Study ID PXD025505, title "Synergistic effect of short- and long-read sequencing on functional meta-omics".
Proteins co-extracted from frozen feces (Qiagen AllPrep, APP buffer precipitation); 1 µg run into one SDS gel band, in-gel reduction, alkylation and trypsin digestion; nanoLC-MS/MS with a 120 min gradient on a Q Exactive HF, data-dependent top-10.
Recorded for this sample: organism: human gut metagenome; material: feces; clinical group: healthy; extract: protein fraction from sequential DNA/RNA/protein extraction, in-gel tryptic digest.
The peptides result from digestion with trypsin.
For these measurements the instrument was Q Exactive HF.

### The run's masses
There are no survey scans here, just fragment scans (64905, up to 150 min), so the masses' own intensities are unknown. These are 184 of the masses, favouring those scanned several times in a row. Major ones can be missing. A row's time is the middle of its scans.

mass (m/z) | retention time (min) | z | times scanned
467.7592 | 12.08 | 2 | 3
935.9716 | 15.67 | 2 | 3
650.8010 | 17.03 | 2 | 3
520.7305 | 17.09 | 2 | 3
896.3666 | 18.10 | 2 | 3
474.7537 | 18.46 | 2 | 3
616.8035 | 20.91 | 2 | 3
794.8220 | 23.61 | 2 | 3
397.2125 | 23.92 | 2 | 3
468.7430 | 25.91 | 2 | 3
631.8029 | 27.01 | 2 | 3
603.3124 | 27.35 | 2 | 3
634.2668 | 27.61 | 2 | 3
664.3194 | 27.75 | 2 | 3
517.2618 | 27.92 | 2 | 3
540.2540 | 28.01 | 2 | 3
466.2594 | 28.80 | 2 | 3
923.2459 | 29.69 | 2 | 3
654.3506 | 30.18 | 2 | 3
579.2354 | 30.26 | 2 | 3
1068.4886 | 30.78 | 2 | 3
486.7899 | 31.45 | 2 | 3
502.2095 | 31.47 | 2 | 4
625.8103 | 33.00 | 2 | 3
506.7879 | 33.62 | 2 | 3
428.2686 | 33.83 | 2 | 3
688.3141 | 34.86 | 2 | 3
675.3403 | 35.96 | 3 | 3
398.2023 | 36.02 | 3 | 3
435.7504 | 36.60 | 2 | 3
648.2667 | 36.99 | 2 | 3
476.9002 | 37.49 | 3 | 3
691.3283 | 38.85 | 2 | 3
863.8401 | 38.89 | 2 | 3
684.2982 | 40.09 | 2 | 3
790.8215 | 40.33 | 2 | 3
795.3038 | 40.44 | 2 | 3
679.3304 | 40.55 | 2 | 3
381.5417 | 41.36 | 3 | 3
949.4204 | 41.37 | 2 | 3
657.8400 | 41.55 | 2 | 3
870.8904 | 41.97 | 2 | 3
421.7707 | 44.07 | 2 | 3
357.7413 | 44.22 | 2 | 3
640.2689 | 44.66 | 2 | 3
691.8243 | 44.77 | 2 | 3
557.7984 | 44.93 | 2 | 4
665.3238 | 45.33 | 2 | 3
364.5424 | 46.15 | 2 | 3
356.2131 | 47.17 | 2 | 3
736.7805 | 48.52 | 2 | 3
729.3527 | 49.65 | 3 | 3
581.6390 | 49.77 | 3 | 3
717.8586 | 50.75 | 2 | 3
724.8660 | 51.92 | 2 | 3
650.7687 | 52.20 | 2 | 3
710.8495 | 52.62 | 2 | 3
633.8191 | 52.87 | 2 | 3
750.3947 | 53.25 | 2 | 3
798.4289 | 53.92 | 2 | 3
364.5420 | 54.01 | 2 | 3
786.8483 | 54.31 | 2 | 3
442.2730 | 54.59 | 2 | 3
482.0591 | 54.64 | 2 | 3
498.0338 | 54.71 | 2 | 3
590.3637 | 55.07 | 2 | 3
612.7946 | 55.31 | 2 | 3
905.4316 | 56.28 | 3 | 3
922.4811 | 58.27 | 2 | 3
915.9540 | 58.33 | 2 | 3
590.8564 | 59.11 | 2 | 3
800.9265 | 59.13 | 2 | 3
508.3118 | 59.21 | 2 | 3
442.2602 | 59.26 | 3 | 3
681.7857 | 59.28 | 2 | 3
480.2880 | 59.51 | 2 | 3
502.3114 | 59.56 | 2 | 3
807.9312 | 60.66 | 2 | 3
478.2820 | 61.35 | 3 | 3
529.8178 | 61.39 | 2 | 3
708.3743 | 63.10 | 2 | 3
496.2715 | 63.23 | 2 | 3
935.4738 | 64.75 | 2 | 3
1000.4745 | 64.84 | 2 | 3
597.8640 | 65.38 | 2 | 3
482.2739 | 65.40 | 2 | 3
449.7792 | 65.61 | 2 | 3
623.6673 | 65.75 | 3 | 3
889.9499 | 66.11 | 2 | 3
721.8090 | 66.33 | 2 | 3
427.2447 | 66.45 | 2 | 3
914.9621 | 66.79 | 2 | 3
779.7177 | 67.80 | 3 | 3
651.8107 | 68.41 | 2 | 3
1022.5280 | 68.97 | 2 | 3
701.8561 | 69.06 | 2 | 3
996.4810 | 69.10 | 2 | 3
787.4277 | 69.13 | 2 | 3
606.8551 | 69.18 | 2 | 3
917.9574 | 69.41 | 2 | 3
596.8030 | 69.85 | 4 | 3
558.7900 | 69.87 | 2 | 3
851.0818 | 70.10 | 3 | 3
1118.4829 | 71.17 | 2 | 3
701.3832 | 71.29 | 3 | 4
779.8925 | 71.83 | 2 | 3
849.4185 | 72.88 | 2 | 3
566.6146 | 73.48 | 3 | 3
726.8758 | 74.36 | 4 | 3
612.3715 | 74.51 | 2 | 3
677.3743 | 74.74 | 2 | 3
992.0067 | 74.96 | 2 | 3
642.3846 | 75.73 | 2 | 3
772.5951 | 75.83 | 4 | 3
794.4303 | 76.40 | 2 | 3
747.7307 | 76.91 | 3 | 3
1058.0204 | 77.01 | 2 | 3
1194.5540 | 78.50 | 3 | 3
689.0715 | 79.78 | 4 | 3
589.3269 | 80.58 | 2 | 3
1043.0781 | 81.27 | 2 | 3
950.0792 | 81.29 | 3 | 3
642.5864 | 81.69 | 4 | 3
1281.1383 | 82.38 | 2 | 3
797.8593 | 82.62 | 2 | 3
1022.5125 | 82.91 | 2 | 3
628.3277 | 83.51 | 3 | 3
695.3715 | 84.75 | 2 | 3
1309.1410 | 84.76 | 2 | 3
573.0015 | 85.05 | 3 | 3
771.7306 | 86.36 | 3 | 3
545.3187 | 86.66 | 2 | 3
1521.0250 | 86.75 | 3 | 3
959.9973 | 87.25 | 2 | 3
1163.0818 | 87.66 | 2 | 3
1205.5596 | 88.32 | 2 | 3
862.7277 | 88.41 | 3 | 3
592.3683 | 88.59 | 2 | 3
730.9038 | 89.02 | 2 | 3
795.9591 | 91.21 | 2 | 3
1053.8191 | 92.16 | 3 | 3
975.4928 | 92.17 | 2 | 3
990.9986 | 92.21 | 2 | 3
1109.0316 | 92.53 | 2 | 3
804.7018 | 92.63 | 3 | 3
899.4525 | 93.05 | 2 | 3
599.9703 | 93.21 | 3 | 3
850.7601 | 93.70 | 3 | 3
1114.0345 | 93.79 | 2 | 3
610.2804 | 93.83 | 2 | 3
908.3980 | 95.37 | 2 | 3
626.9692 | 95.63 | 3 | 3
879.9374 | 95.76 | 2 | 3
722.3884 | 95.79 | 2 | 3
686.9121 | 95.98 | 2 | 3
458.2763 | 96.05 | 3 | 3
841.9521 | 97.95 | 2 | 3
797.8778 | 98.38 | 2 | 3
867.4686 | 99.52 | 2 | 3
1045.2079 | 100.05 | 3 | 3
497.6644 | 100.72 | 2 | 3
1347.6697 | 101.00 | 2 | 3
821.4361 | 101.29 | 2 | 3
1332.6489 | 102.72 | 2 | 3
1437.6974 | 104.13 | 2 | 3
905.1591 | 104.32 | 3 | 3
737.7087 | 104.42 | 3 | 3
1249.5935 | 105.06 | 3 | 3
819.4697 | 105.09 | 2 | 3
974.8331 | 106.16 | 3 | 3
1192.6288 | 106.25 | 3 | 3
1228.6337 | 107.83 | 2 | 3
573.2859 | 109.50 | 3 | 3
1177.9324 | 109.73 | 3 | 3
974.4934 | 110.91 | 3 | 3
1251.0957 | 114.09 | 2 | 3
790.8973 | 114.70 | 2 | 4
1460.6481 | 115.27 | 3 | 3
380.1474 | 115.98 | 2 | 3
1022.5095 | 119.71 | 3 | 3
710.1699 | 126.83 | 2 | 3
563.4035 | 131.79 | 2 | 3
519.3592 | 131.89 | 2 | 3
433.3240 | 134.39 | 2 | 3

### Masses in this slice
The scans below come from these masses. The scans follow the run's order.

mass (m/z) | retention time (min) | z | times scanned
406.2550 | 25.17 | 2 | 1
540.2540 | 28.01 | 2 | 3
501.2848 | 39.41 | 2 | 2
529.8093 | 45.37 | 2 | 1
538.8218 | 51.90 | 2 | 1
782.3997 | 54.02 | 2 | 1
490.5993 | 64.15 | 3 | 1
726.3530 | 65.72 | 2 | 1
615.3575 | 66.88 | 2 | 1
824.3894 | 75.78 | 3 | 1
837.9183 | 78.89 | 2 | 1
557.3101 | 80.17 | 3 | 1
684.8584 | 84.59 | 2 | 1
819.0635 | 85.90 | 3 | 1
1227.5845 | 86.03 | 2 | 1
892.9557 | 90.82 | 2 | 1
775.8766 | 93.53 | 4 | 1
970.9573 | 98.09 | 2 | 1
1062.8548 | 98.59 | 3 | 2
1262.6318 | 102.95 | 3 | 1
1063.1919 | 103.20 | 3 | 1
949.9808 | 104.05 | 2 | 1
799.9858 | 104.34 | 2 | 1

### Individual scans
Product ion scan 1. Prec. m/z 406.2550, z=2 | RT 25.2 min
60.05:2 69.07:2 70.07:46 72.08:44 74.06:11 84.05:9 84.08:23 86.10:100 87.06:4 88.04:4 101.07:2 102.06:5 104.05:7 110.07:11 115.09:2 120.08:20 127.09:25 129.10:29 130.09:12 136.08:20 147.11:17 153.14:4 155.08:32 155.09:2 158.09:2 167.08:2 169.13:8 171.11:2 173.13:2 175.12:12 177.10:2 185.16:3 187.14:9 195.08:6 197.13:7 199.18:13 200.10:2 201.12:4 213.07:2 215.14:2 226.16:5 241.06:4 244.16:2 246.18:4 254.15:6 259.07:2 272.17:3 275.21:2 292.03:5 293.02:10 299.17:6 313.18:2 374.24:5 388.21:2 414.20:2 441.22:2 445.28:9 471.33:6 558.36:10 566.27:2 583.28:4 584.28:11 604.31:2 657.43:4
Rank 1: GPVIAGAVK
ID confidence: 99%
Could also be: nothing close
Explained peaks: imm L/I at 86.10, imm P at 70.07, imm V at 72.08, b_2 at 155.08, y_1-H2O at 129.10, a_2 at 127.09, imm K-NH3 at 84.08, y_1 at 147.11, y_1-NH3 at 130.09, y_6 at 558.36, y_5 at 445.28, internal PV-CO at 169.13, internal PV at 197.13, b_3 at 254.15, internal AGAV at 299.17, y_4 at 374.24, a_3 at 226.16, y_2 at 246.18, y_7 at 657.43, internal AGA at 200.10, internal IAGA at 313.18, internal AV at 171.11

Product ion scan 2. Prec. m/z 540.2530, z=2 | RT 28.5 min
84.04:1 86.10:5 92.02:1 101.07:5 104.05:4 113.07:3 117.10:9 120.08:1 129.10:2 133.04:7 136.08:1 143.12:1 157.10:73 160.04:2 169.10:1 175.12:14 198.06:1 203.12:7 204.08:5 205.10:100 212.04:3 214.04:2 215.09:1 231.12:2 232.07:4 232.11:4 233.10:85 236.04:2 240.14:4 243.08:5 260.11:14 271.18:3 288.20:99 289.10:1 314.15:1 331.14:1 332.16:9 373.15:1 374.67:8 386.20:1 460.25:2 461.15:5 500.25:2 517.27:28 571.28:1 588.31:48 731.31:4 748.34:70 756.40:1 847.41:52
Rank 1: TMVC(cam)AGGDIR
ID confidence: 99%
Could also be: nothing close
Explained peaks: a_2 at 205.10, y_2 at 288.20, b_2 at 233.10, y_7 at 748.34, y_8 at 847.41, y_6 at 588.31, y_5 at 517.27, y_1 at 175.12, internal VC(cam) at 260.11, b_3 at 332.16, y_7²⁺ at 374.67, imm C(cam) at 133.04, internal MV-CO at 203.12, imm L/I at 86.10, internal C(cam)A-CO at 204.08, imm M at 104.05, internal VC(cam)-CO at 232.11, internal C(cam)A at 232.07, y_7-NH3 at 731.31, y_2-NH3 at 271.18, y_5-NH3 at 500.25, internal MV at 231.12, y_4 at 460.25, internal C(cam)AG at 289.10, y_3-NH3 at 386.20, b_3-H2O at 314.15, y_6-NH3 at 571.28, internal VC(cam)A at 331.14, b_2-H2O at 215.09

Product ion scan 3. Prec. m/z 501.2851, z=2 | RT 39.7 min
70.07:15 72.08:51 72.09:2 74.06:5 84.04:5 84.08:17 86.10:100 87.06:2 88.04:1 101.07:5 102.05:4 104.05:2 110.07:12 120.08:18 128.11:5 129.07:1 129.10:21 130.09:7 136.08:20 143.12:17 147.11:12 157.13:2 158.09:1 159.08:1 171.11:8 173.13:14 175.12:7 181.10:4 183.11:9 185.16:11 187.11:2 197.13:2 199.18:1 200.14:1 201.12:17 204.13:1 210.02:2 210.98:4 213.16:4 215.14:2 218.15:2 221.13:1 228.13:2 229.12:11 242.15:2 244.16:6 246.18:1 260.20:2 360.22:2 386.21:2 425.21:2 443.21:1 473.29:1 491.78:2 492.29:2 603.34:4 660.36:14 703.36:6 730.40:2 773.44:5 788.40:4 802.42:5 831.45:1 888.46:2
Rank 1: LDLGGGGTIAK
ID confidence: 90%
Could also be: nothing close
Explained peaks: imm L/I at 86.10, y_1-H2O at 129.10, imm K-NH3 at 84.08, a_2 at 201.12, y_8 at 660.36, y_1 at 147.11, b_2 at 229.12, y_1-NH3 at 130.09, imm T at 74.06, y_9 at 773.44, y_7 at 603.34, parent-H2O²⁺ at 492.29, y_2 at 218.15, y_10 at 888.46, internal LGG at 228.13, y_2-H2O at 200.14, imm D at 88.04

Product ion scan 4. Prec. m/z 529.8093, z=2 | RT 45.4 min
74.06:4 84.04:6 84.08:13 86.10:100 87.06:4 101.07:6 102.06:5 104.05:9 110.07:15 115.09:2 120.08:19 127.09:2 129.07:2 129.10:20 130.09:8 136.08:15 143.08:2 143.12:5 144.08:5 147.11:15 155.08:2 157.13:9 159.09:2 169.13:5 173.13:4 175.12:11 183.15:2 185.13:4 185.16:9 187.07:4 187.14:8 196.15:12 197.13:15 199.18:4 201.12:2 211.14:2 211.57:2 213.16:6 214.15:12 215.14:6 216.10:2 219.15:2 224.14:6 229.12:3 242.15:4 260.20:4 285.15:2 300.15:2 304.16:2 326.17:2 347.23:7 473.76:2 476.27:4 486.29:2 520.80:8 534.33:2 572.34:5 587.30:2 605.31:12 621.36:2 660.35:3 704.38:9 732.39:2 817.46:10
Rank 1: QILVEESLK
ID confidence: 99%
Could also be: nothing close
Explained peaks: imm L/I at 86.10, y_1-H2O at 129.10, y_1 at 147.11, imm K-NH3 at 84.08, a_2 at 214.15, y_5 at 605.31, y_7 at 817.46, internal LV-CO at 185.16, y_6 at 704.38, parent-H2O²⁺ at 520.80, y_1-NH3 at 130.09, y_3 at 347.23, a_1 at 101.07, b_2-H2O at 224.14, internal LV at 213.16, imm E-H2O at 84.04, imm E at 102.06, y_4 at 476.27, y_2 at 260.20, internal SL-CO at 173.13, b_2 at 242.15, y_5-H2O at 587.30, internal SL at 201.12

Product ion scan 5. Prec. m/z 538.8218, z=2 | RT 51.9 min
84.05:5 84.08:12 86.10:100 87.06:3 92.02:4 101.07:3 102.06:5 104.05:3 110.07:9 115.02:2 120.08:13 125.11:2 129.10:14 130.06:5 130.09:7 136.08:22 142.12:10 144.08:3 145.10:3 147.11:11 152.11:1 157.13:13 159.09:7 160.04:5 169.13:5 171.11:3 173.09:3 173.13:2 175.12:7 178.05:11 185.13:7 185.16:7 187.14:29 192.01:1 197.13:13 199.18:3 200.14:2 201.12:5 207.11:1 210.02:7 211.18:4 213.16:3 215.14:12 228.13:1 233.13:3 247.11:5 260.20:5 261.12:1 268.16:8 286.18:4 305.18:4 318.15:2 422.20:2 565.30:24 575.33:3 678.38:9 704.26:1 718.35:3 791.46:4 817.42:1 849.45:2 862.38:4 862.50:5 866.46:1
Rank 1: ITAILPYGTK
ID confidence: 99%
Could also be: nothing close
Explained peaks: imm L/I at 86.10, a_2 at 187.14, y_5 at 565.30, imm Y at 136.08, y_1-H2O at 129.10, b_2-H2O at 197.13, internal AI-CO at 157.13, b_2 at 215.14, imm K-NH3 at 84.08, y_1 at 147.11, y_6 at 678.38, b_3-H2O at 268.16, y_1-NH3 at 130.09, internal AI at 185.13, y_8 at 862.50, b_3 at 286.18, y_7 at 791.46, y_3 at 305.18, internal PY-CO at 233.13, internal TA at 173.09, internal TA-CO at 145.10, internal PYG at 318.15, internal PY at 261.12

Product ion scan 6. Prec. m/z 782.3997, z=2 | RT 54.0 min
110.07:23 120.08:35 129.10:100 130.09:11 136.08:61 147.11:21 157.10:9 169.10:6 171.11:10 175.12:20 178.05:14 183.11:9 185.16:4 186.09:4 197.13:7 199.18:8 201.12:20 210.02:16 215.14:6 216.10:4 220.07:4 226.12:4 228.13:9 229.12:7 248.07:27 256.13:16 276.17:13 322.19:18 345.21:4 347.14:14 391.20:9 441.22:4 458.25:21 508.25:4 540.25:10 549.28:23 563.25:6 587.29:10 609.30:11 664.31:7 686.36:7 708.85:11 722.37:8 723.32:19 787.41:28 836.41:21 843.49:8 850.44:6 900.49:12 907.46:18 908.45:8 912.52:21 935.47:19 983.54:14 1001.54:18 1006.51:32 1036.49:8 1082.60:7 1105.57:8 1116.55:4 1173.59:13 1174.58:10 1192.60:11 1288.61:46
Rank 1: FKDGDTITVEPWR
ID confidence: 90%
Could also be: nothing close
Explained peaks: y_11 at 1288.61, imm F at 120.08, y_6 at 787.41, y_3 at 458.25, y_1 at 175.12, y_8 at 1001.54, y_10 at 1173.59, b_2 at 276.17, y_7 at 900.49, y_12²⁺ at 708.85, y_4 at 587.29, b_3 at 391.20, y_5 at 686.36, b_5 at 563.25, y_3-NH3 at 441.22, y_9 at 1116.55

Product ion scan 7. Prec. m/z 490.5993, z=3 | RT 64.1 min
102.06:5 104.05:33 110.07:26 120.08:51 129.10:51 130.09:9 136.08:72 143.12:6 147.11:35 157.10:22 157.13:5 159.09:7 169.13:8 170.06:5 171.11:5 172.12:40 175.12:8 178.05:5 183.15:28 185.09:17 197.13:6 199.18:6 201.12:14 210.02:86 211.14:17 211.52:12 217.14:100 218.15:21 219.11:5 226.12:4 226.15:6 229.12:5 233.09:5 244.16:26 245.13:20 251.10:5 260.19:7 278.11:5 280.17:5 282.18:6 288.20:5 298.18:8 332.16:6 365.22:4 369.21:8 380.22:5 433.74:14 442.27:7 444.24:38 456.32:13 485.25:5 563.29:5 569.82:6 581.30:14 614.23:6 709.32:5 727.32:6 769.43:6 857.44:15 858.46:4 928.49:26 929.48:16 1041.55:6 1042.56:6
Rank 1: MISPLAYIHPEAK
ID confidence: 99%
Could also be: nothing close
Explained peaks: a_2 at 217.14, imm Y at 136.08, y_1-H2O at 129.10, y_4 at 444.24, y_1 at 147.11, imm M at 104.05, internal PL-CO at 183.15, y_8 at 928.49, imm H at 110.07, internal SP-CO at 157.10, y_2 at 218.15, b_2 at 245.13, internal SP at 185.09, internal PL at 211.14, y_7 at 857.44, y_2-NH3 at 201.12, y_5 at 581.30, y_1-NH3 at 130.09, internal ISP at 298.18, internal SPLA at 369.21, y_10²⁺ at 569.82, b_3 at 332.16, internal PLA at 282.18, internal ISP-H2O at 280.17, imm E at 102.06, y_5-H2O at 563.29, internal AYIH at 485.25

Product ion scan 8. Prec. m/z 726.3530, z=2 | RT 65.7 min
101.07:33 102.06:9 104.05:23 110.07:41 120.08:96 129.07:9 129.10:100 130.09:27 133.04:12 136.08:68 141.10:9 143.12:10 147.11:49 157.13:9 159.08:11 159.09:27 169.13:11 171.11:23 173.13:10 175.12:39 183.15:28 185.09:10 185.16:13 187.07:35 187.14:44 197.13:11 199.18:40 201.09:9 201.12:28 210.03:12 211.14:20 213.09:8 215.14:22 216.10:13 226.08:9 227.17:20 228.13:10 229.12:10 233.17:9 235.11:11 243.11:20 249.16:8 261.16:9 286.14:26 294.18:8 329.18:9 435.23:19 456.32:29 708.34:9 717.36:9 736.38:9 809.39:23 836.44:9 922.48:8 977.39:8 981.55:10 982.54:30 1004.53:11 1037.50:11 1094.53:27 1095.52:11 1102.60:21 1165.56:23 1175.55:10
Rank 1: DAVAGDITAAMPYR as its M+1 isotope
ID confidence: 99%
Could also be: nothing close
Explained peaks: imm Y at 136.08, y_1 at 175.12, b_2 at 187.07, y_10 at 1094.53, b_3 at 286.14, y_7 at 809.39, imm M at 104.05, y_11 at 1165.56, y_3 at 435.23, a_2 at 159.08, y_9 at 1037.50, b_12-H2O at 1095.52, internal VAG at 228.13, y_6 at 708.34, y_8 at 922.48

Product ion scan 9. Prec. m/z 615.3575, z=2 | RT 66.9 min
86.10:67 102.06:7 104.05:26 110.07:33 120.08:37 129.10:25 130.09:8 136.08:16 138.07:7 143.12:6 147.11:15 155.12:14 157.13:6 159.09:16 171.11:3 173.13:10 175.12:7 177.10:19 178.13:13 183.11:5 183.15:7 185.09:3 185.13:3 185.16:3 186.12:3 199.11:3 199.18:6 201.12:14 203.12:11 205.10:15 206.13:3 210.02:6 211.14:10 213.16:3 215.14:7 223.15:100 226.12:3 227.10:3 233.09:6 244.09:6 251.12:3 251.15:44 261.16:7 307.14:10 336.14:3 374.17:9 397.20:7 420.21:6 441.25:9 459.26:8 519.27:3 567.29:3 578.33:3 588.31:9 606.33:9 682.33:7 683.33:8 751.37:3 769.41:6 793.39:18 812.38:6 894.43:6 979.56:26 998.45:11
Rank 1: HIPIFTFINK
ID confidence: 90%
Could also be: nothing close
Explained peaks: a_2 at 223.15, imm L/I at 86.10, b_2 at 251.15, imm F at 120.08, imm H at 110.07, y_8 at 979.56, y_1-H2O at 129.10, y_1 at 147.11, internal IP at 211.14, internal PIFTF at 606.33, y_1-NH3 at 130.09, internal PIFT at 459.26, internal IP-CO at 183.15, y_2 at 261.16, y_6 at 769.41

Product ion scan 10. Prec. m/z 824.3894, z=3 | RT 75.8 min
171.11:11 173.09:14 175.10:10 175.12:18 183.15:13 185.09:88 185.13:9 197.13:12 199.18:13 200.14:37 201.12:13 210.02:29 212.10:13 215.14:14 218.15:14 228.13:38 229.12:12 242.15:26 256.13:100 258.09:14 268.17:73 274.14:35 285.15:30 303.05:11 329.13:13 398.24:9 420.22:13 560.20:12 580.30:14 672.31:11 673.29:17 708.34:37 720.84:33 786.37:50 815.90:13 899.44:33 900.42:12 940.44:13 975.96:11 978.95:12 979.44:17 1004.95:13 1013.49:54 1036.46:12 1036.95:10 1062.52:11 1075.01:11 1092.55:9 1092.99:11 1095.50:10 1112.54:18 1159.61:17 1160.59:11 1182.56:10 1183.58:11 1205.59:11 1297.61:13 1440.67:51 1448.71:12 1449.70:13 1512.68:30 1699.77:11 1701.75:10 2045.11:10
Rank 1: ATLLDGSYHPVDSSEM(ox)AFIMAAK as its M+1 isotope
ID confidence: 85%
Could also be: anything else [15%]
Explained peaks: b_3-H2O at 268.17, y_2-H2O at 200.14, y_13²⁺ at 708.34, b_2 at 173.09, y_2 at 218.15, y_2-NH3 at 201.12, b_9-H2O at 940.44, y_4 at 420.22, y_14-CH4SO+i at 1449.70, y_19²⁺ at 1036.46, y_14-CH4SO at 1448.71, y_18²⁺ at 978.95, y_20²⁺ at 1092.99, b_16-H2O at 1701.75

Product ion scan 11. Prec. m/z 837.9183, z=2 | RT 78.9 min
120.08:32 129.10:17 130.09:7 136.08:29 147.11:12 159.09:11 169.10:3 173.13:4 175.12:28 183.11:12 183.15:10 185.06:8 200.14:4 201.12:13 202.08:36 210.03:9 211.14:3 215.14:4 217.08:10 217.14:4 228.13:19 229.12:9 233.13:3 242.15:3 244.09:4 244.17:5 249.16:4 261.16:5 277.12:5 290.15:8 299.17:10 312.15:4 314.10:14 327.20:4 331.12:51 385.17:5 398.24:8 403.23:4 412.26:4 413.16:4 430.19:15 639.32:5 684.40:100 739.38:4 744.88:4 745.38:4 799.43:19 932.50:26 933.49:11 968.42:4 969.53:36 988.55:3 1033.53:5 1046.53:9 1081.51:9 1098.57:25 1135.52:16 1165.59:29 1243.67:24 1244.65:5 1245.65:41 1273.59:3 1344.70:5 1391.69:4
Rank 1: SNEVFEGIDPALIDR
ID confidence: 99%
Could also be: nothing close
Explained peaks: y_6 at 684.40, b_3 at 331.12, y_11 at 1245.65, y_9 at 969.53, b_2 at 202.08, imm F at 120.08, y_1 at 175.12, y_10 at 1098.57, y_7 at 799.43, b_4 at 430.19, b_3-NH3 at 314.10, internal EV-CO at 201.12, internal EV at 229.12, b_2-NH3 at 185.06, y_2 at 290.15, y_12 at 1344.70, internal FE at 277.12, y_3 at 403.23, internal NE at 244.09, b_4-NH3 at 413.16, internal PA at 169.10
Another precursor seems to contribute: GAVVALPYGVEGFATPK [z=2] - y_1 at 147.11, b_3 at 228.13, y_2 at 244.17, b_4 at 327.20, b_5 at 398.24, y_11 at 1165.59

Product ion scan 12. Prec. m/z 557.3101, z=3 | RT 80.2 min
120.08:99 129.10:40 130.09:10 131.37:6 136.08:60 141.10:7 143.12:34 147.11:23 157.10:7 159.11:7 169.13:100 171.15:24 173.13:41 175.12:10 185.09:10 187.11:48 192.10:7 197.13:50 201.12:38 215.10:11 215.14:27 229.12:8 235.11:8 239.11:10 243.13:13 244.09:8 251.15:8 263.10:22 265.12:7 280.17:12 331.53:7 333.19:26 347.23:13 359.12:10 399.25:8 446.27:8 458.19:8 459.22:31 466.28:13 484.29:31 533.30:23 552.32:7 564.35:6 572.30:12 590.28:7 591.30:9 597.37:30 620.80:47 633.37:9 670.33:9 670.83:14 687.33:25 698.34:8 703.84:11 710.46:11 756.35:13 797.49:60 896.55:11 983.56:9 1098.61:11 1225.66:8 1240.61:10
Rank 1: PVFDLDSVSLLHTVK
ID confidence: 99%
Could also be: nothing close
Explained peaks: a_2 at 169.13, imm F at 120.08, y_7 at 797.49, b_2 at 197.13, internal SV at 187.11, internal SL-CO at 173.13, y_1-H2O at 129.10, internal SL at 201.12, y_4 at 484.29, b_4 at 459.22, y_5 at 597.37, b_6 at 687.33, y_1 at 147.11, y_4-H2O at 466.28, y_3 at 347.23, b_7-H2O at 756.35, b_5 at 572.30, y_6 at 710.46, y_10 at 1098.61, y_8 at 896.55, internal HT at 239.11, y_1-NH3 at 130.09, y_7²⁺ at 399.25, internal LH at 251.15, internal DL at 229.12, internal SV-CO at 159.11

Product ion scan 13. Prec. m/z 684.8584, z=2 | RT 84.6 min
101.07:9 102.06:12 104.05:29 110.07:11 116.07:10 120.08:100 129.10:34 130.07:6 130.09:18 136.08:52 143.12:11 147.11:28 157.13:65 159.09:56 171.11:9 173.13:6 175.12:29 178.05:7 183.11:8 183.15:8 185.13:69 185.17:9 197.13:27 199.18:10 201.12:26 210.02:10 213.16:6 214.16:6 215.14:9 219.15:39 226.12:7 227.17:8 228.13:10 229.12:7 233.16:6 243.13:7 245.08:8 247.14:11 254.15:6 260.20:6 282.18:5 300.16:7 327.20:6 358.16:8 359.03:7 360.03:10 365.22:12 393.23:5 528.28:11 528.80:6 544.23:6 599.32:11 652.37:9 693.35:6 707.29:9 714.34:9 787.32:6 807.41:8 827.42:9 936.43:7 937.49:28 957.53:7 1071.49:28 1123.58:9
Rank 1: IAIDELDAYFAK
ID confidence: 99%
Could also be: nothing close
Explained peaks: imm F at 120.08, b_2 at 185.13, a_2 at 157.13, imm Y at 136.08, y_1-H2O at 129.10, y_9 at 1071.49, y_1 at 147.11, y_2-NH3 at 201.12, y_1-NH3 at 130.09, imm E at 102.06, y_3 at 365.22, y_5 at 599.32, y_4 at 528.28, y_6 at 714.34, y_7 at 827.42, internal EL-CO at 215.14, internal IDE at 358.16, internal DE at 245.08, internal ID at 229.12, internal AID at 300.16, internal EL at 243.13

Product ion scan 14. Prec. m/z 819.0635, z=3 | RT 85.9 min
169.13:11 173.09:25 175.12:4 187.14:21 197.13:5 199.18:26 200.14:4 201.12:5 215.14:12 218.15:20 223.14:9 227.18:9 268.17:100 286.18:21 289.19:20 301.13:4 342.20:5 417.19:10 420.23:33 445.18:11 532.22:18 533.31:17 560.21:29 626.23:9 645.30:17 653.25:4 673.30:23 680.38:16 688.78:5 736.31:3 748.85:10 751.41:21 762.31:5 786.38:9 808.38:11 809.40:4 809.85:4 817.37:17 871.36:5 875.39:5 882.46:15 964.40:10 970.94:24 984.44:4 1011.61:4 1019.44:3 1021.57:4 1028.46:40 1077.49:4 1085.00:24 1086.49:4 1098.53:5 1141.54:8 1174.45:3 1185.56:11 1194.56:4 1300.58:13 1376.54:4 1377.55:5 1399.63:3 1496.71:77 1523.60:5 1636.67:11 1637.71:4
Rank 1: ATLLDGSYHPVDSSEMAFIMAAK as its M+1 isotope
ID confidence: 99%
Could also be: nothing close
Explained peaks: b_3-H2O at 268.17, y_14 at 1496.71, y_19²⁺ at 1028.46, y_4 at 420.23, internal LL-CO at 199.18, b_2 at 173.09, y_20²⁺ at 1085.00, y_18²⁺ at 970.94, b_3 at 286.18, y_7 at 751.41, internal TL-CO at 187.14, y_3 at 289.19, y_2 at 218.15, y_5 at 533.31, y_6 at 680.38, y_8 at 882.46, y_12 at 1300.58, internal TL at 215.14, internal GSYH at 445.18, y_11 at 1185.56, y_15-H2O²⁺ at 808.38, internal PV-CO at 169.13, y_14²⁺ at 748.85, internal LL at 227.18, y_21²⁺ at 1141.54, y_10 at 1098.53, internal LLD at 342.20, internal PV at 197.13, y_2-NH3 at 201.12, y_2-H2O at 200.14, internal YH at 301.13, y_19-H2O²⁺ at 1019.44

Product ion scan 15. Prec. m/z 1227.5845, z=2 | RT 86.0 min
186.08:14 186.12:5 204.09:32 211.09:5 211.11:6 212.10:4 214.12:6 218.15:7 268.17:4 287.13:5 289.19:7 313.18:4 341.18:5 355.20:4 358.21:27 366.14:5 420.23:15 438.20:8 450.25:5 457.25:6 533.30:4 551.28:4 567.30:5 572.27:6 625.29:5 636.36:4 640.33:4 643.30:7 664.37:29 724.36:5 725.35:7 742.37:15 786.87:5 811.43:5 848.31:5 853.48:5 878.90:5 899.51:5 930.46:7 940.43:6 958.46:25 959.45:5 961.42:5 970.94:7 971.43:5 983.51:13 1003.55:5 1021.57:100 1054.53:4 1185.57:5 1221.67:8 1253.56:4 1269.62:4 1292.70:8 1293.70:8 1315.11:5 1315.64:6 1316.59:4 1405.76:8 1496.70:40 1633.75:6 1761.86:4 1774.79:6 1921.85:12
Rank 1: ATLLDGSYHPVDSSEMAFIMAAK
ID confidence: 90%
Could also be: nothing close
Explained peaks: y_14 at 1496.70, b_9 at 958.46, y_4 at 420.23, b_18 at 1921.85, y_18²⁺ at 970.94, y_2 at 218.15, y_3 at 289.19, y_15 at 1633.75, b_17 at 1774.79, b_17-H2O²⁺ at 878.90, b_18²⁺ at 961.42, y_11 at 1185.57, b_15²⁺ at 786.87, b_3-H2O at 268.17, y_5 at 533.30, b_12 at 1269.62, b_7-H2O at 640.33

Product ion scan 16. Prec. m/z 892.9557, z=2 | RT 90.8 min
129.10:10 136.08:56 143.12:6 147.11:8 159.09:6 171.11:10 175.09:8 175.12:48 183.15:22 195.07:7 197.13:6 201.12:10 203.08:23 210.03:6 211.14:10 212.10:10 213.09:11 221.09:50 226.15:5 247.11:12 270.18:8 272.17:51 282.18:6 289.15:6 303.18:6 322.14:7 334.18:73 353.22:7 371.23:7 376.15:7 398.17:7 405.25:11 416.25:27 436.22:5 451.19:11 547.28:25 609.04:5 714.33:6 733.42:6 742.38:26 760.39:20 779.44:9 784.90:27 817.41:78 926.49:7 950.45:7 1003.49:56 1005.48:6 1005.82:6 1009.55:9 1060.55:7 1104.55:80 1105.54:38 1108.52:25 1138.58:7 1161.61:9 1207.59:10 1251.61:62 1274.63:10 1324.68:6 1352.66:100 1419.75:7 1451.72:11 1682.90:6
Rank 1: YGLVTFTWGNVSGIDR
ID confidence: 99%
Could also be: nothing close
Explained peaks: y_12 at 1352.66, y_10 at 1104.55, y_8 at 817.41, b_3 at 334.18, y_11 at 1251.61, y_9 at 1003.49, imm Y at 136.08, b_2 at 221.09, y_1 at 175.12, y_7-H2O at 742.38, y_5 at 547.28, b_2-H2O at 203.08, y_7 at 760.39, y_13 at 1451.72, internal GL at 171.11, internal VT at 201.12, internal GLV at 270.18, internal GLVT at 371.23, internal GL-CO at 143.12, imm W at 159.09

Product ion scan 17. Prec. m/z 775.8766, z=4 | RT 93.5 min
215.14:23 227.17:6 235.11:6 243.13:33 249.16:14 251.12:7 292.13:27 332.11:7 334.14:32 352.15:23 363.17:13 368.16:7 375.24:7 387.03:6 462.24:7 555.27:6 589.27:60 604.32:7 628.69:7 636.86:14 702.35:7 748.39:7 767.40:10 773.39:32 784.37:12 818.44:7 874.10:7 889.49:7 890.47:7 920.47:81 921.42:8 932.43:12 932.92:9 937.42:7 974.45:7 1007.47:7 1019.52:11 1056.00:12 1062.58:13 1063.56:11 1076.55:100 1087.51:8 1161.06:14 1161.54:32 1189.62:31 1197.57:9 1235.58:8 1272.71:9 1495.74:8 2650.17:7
Rank 1: STYLVNTPNFVAC(cam)HVQAYLHMYDVTR as its M+1 isotope
ID confidence: 70%
Could also be: STYLVN(deam)TPNFVAC(cam)HVQAYLHMYDVTR [10%]; STYLVNTPN(deam)FVAC(cam)HVQAYLHMYDVTR [10%]
Either deamidation, or the instrument picked a heavier isotope.
Explained peaks under the best match: b_3-H2O at 334.14, b_3 at 352.15, y_19²⁺ at 1161.06, y_15²⁺ at 932.43, y_6 at 784.37, y_9 at 1197.57, y_7 at 921.42, y_12 at 1495.74, y_3 at 375.24

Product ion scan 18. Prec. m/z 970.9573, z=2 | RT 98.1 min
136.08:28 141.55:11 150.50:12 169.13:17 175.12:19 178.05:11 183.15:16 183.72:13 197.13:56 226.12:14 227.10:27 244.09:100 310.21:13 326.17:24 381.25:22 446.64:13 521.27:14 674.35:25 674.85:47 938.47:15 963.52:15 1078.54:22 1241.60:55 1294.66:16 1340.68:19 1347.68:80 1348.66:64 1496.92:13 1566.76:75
Rank 1: DQMPEVYDQFVEIATR
ID confidence: 90%
Could also be: nothing close
Explained peaks: b_2 at 244.09, y_13 at 1566.76, y_10 at 1241.60, imm Y at 136.08, y_9 at 1078.54, y_1 at 175.12, y_11 at 1340.68, y_8 at 963.52

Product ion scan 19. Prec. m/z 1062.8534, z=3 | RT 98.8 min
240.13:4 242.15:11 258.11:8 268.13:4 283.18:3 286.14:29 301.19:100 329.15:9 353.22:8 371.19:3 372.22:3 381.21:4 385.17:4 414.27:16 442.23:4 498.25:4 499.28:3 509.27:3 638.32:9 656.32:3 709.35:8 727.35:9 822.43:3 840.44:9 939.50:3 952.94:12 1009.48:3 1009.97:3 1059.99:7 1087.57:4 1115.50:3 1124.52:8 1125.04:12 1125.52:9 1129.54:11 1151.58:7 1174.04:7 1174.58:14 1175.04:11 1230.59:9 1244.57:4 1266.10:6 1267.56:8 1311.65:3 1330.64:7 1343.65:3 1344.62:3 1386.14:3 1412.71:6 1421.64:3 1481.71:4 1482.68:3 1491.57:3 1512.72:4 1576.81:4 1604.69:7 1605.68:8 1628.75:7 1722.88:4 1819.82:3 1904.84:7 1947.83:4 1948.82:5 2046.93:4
Rank 1: EGVIQEALVETIGC(cam)SGMTHSAAM(ox)AAEILPGK
ID confidence: 85%
Could also be: anything else [15%]
Explained peaks: y_3 at 301.19, b_3 at 286.14, y_4 at 414.27, y_19²⁺ at 952.94, internal IQ at 242.15, y_24²⁺ at 1230.59, b_7 at 727.35, internal QEA at 329.15, b_6-H2O at 638.32, b_8 at 840.44, b_7-H2O at 709.35, y_22²⁺ at 1124.52, internal QE at 258.11, b_11-H2O at 1151.58, y_23²⁺ at 1174.04, y_21²⁺ at 1059.99, y_19 at 1904.84, y_26²⁺ at 1330.64, b_25²⁺ at 1266.10, y_14 at 1412.71, b_4-H2O at 381.21, b_3-H2O at 268.13, b_14-H2O at 1481.71, y_11 at 1087.57, b_6 at 656.32, y_3-H2O at 283.18, b_8-H2O at 822.43, y_13 at 1311.65, internal IQE at 371.19, y_20²⁺ at 1009.48, y_27-NH3²⁺ at 1386.14, b_5-H2O at 509.27, y_22-H2O²⁺ at 1115.50, b_9 at 939.50, b_14-NH3 at 1482.68

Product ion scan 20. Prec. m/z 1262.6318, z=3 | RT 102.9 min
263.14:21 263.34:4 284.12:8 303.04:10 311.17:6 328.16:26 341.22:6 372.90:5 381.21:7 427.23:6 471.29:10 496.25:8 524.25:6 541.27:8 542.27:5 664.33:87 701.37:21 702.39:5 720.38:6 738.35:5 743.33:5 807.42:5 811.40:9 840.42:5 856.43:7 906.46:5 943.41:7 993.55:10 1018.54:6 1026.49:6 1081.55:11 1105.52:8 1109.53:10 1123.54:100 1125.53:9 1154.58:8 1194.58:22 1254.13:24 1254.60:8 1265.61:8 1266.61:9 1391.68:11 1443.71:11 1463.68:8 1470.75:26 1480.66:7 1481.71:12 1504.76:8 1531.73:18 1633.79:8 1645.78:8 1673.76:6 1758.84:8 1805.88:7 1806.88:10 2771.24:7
Rank 1: VNNVNPAFNAIFVDANNNVLYN(deam)TAAPNTFPADFSK as its M+1 isotope
ID confidence: 50%
Could also be: VNNVNPAFNAIFVDANNNVLYNTAAPNTFPADFSK as its M+2 isotope [30%]; anything else [20%]
Either deamidation, or the instrument picked a heavier isotope.
Explained peaks under the best match: y_10 at 1123.54, y_6 at 664.33, b_3 at 328.16, y_11 at 1194.58, y_14 at 1481.71, y_12+i at 1266.61, y_7 at 811.40, b_11 at 1154.58, y_4 at 496.25, y_12 at 1265.61, internal PAD at 284.12, y_14-H2O at 1463.68, b_5 at 541.27, y_10-H2O at 1105.52, y_3 at 381.21, b_8 at 856.43, b_5-NH3 at 524.25, b_4 at 427.23, y_9 at 1026.49, internal VNP at 311.17

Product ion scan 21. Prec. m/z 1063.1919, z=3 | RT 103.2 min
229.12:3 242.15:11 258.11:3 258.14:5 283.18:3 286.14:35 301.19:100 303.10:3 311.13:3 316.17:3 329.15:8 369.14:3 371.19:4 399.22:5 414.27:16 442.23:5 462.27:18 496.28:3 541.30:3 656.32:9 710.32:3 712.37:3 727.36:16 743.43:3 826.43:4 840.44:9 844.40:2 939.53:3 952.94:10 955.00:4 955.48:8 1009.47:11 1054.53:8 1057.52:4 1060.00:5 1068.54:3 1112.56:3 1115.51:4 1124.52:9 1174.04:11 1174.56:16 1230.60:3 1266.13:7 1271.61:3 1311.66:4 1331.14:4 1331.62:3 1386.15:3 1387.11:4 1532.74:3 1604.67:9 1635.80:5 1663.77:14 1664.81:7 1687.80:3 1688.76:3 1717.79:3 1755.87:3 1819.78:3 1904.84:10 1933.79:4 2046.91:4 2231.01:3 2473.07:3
Rank 1: EGVIQEALVETIGC(cam)SGMTHSAAMASEILPGK as its M+1 isotope
ID confidence: 90%
Could also be: nothing close
Explained peaks: y_3 at 301.19, b_3 at 286.14, y_4 at 414.27, b_7 at 727.36, y_20²⁺ at 1009.47, internal IQ at 242.15, y_23²⁺ at 1174.04, y_19²⁺ at 952.94, y_19 at 1904.84, b_6 at 656.32, b_8 at 840.44, y_22²⁺ at 1124.52, internal QEA at 329.15, y_25²⁺ at 1266.13, internal IQEA at 442.23, a_3 at 258.14, y_21²⁺ at 1060.00, b_4 at 399.22, internal IQE at 371.19, y_22-H2O²⁺ at 1115.51, y_13 at 1311.66, y_22-NH3 at 2231.01, y_27-NH3²⁺ at 1386.15, b_7-NH3 at 710.32, b_9 at 939.53, y_3-H2O at 283.18, b_10 at 1068.54, y_24²⁺ at 1230.60, y_7 at 743.43, internal QE at 258.11, y_17 at 1687.80, internal QEA-H2O at 311.13, internal VE at 229.12, y_17²⁺ at 844.40

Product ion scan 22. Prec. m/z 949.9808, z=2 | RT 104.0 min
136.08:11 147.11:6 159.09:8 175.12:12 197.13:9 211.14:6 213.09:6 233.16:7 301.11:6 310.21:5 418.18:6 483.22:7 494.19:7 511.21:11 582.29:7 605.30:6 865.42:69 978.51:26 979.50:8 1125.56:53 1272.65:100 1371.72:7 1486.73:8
Rank 1: LGENNVFFLPYLMGER
ID confidence: 90%
Could also be: nothing close
Explained peaks: y_10 at 1272.65, y_7 at 865.42, y_9 at 1125.56, y_8 at 978.51, y_1 at 175.12, imm Y at 136.08, b_5-NH3 at 511.21, y_11 at 1371.72, internal GEN at 301.11, internal LP at 211.14, y_5 at 605.30

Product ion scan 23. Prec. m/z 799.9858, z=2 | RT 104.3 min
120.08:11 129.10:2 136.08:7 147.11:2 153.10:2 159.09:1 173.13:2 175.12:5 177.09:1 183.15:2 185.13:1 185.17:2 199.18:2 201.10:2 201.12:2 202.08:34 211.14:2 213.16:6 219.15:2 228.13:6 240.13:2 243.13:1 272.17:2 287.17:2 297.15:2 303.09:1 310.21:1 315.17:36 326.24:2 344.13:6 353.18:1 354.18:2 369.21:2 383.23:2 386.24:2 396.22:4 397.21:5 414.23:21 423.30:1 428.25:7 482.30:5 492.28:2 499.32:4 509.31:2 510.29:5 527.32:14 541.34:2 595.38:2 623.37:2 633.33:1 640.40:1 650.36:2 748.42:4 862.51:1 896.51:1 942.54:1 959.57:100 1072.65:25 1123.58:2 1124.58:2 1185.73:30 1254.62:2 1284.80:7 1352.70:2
Rank 1: SNLVLIPLVLAGYAR
ID confidence: 99%
Could also be: nothing close
Explained peaks: y_9 at 959.57, b_3 at 315.17, b_2 at 202.08, y_11 at 1185.73, y_10 at 1072.65, b_4 at 414.23, b_5 at 527.32, imm Y at 136.08, y_12 at 1284.80, internal LV at 213.16, internal NL at 228.13, y_1 at 175.12, b_4-NH3 at 397.21, b_5-NH3 at 510.29, b_4-H2O at 396.22, a_5 at 499.32, internal LV-CO at 185.17, a_3 at 287.17, a_4 at 386.24, internal IP at 211.14, internal IP-CO at 183.15, b_5-H2O at 509.31, internal LVL at 326.24, y_6 at 650.36, b_3-H2O at 297.15, b_6-NH3 at 623.37, internal PLV at 310.21, y_9-NH3 at 942.54, b_6 at 640.40, y_8 at 862.51, y_6-NH3 at 633.33, internal LA at 185.13

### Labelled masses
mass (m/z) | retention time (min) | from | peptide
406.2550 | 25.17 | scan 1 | GPVIAGAVK
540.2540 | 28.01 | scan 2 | TMVC(cam)AGGDIR
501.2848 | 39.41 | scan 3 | LDLGGGGTIAK
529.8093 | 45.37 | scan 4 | QILVEESLK
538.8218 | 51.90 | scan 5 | ITAILPYGTK
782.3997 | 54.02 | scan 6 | FKDGDTITVEPWR
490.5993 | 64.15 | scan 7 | MISPLAYIHPEAK
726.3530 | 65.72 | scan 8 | DAVAGDITAAMPYR as its M+1 isotope
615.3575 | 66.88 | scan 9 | HIPIFTFINK
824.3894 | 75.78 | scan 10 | ATLLDGSYHPVDSSEM(ox)AFIMAAK as its M+1 isotope
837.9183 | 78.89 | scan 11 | SNEVFEGIDPALIDR
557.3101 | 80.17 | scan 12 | PVFDLDSVSLLHTVK
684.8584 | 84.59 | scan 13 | IAIDELDAYFAK
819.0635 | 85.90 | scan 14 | ATLLDGSYHPVDSSEMAFIMAAK as its M+1 isotope
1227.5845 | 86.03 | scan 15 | ATLLDGSYHPVDSSEMAFIMAAK
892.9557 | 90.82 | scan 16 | YGLVTFTWGNVSGIDR
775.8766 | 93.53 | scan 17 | STYLVNTPNFVAC(cam)HVQAYLHMYDVTR as its M+1 isotope (uncertain)
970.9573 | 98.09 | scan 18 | DQMPEVYDQFVEIATR
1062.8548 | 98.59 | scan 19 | EGVIQEALVETIGC(cam)SGMTHSAAM(ox)AAEILPGK
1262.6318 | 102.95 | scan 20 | VNNVNPAFNAIFVDANNNVLYN(deam)TAAPNTFPADFSK as its M+1 isotope (only a guess)
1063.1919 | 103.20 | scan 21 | EGVIQEALVETIGC(cam)SGMTHSAAMASEILPGK as its M+1 isotope
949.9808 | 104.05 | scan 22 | LGENNVFFLPYLMGER
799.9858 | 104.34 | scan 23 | SNLVLIPLVLAGYAR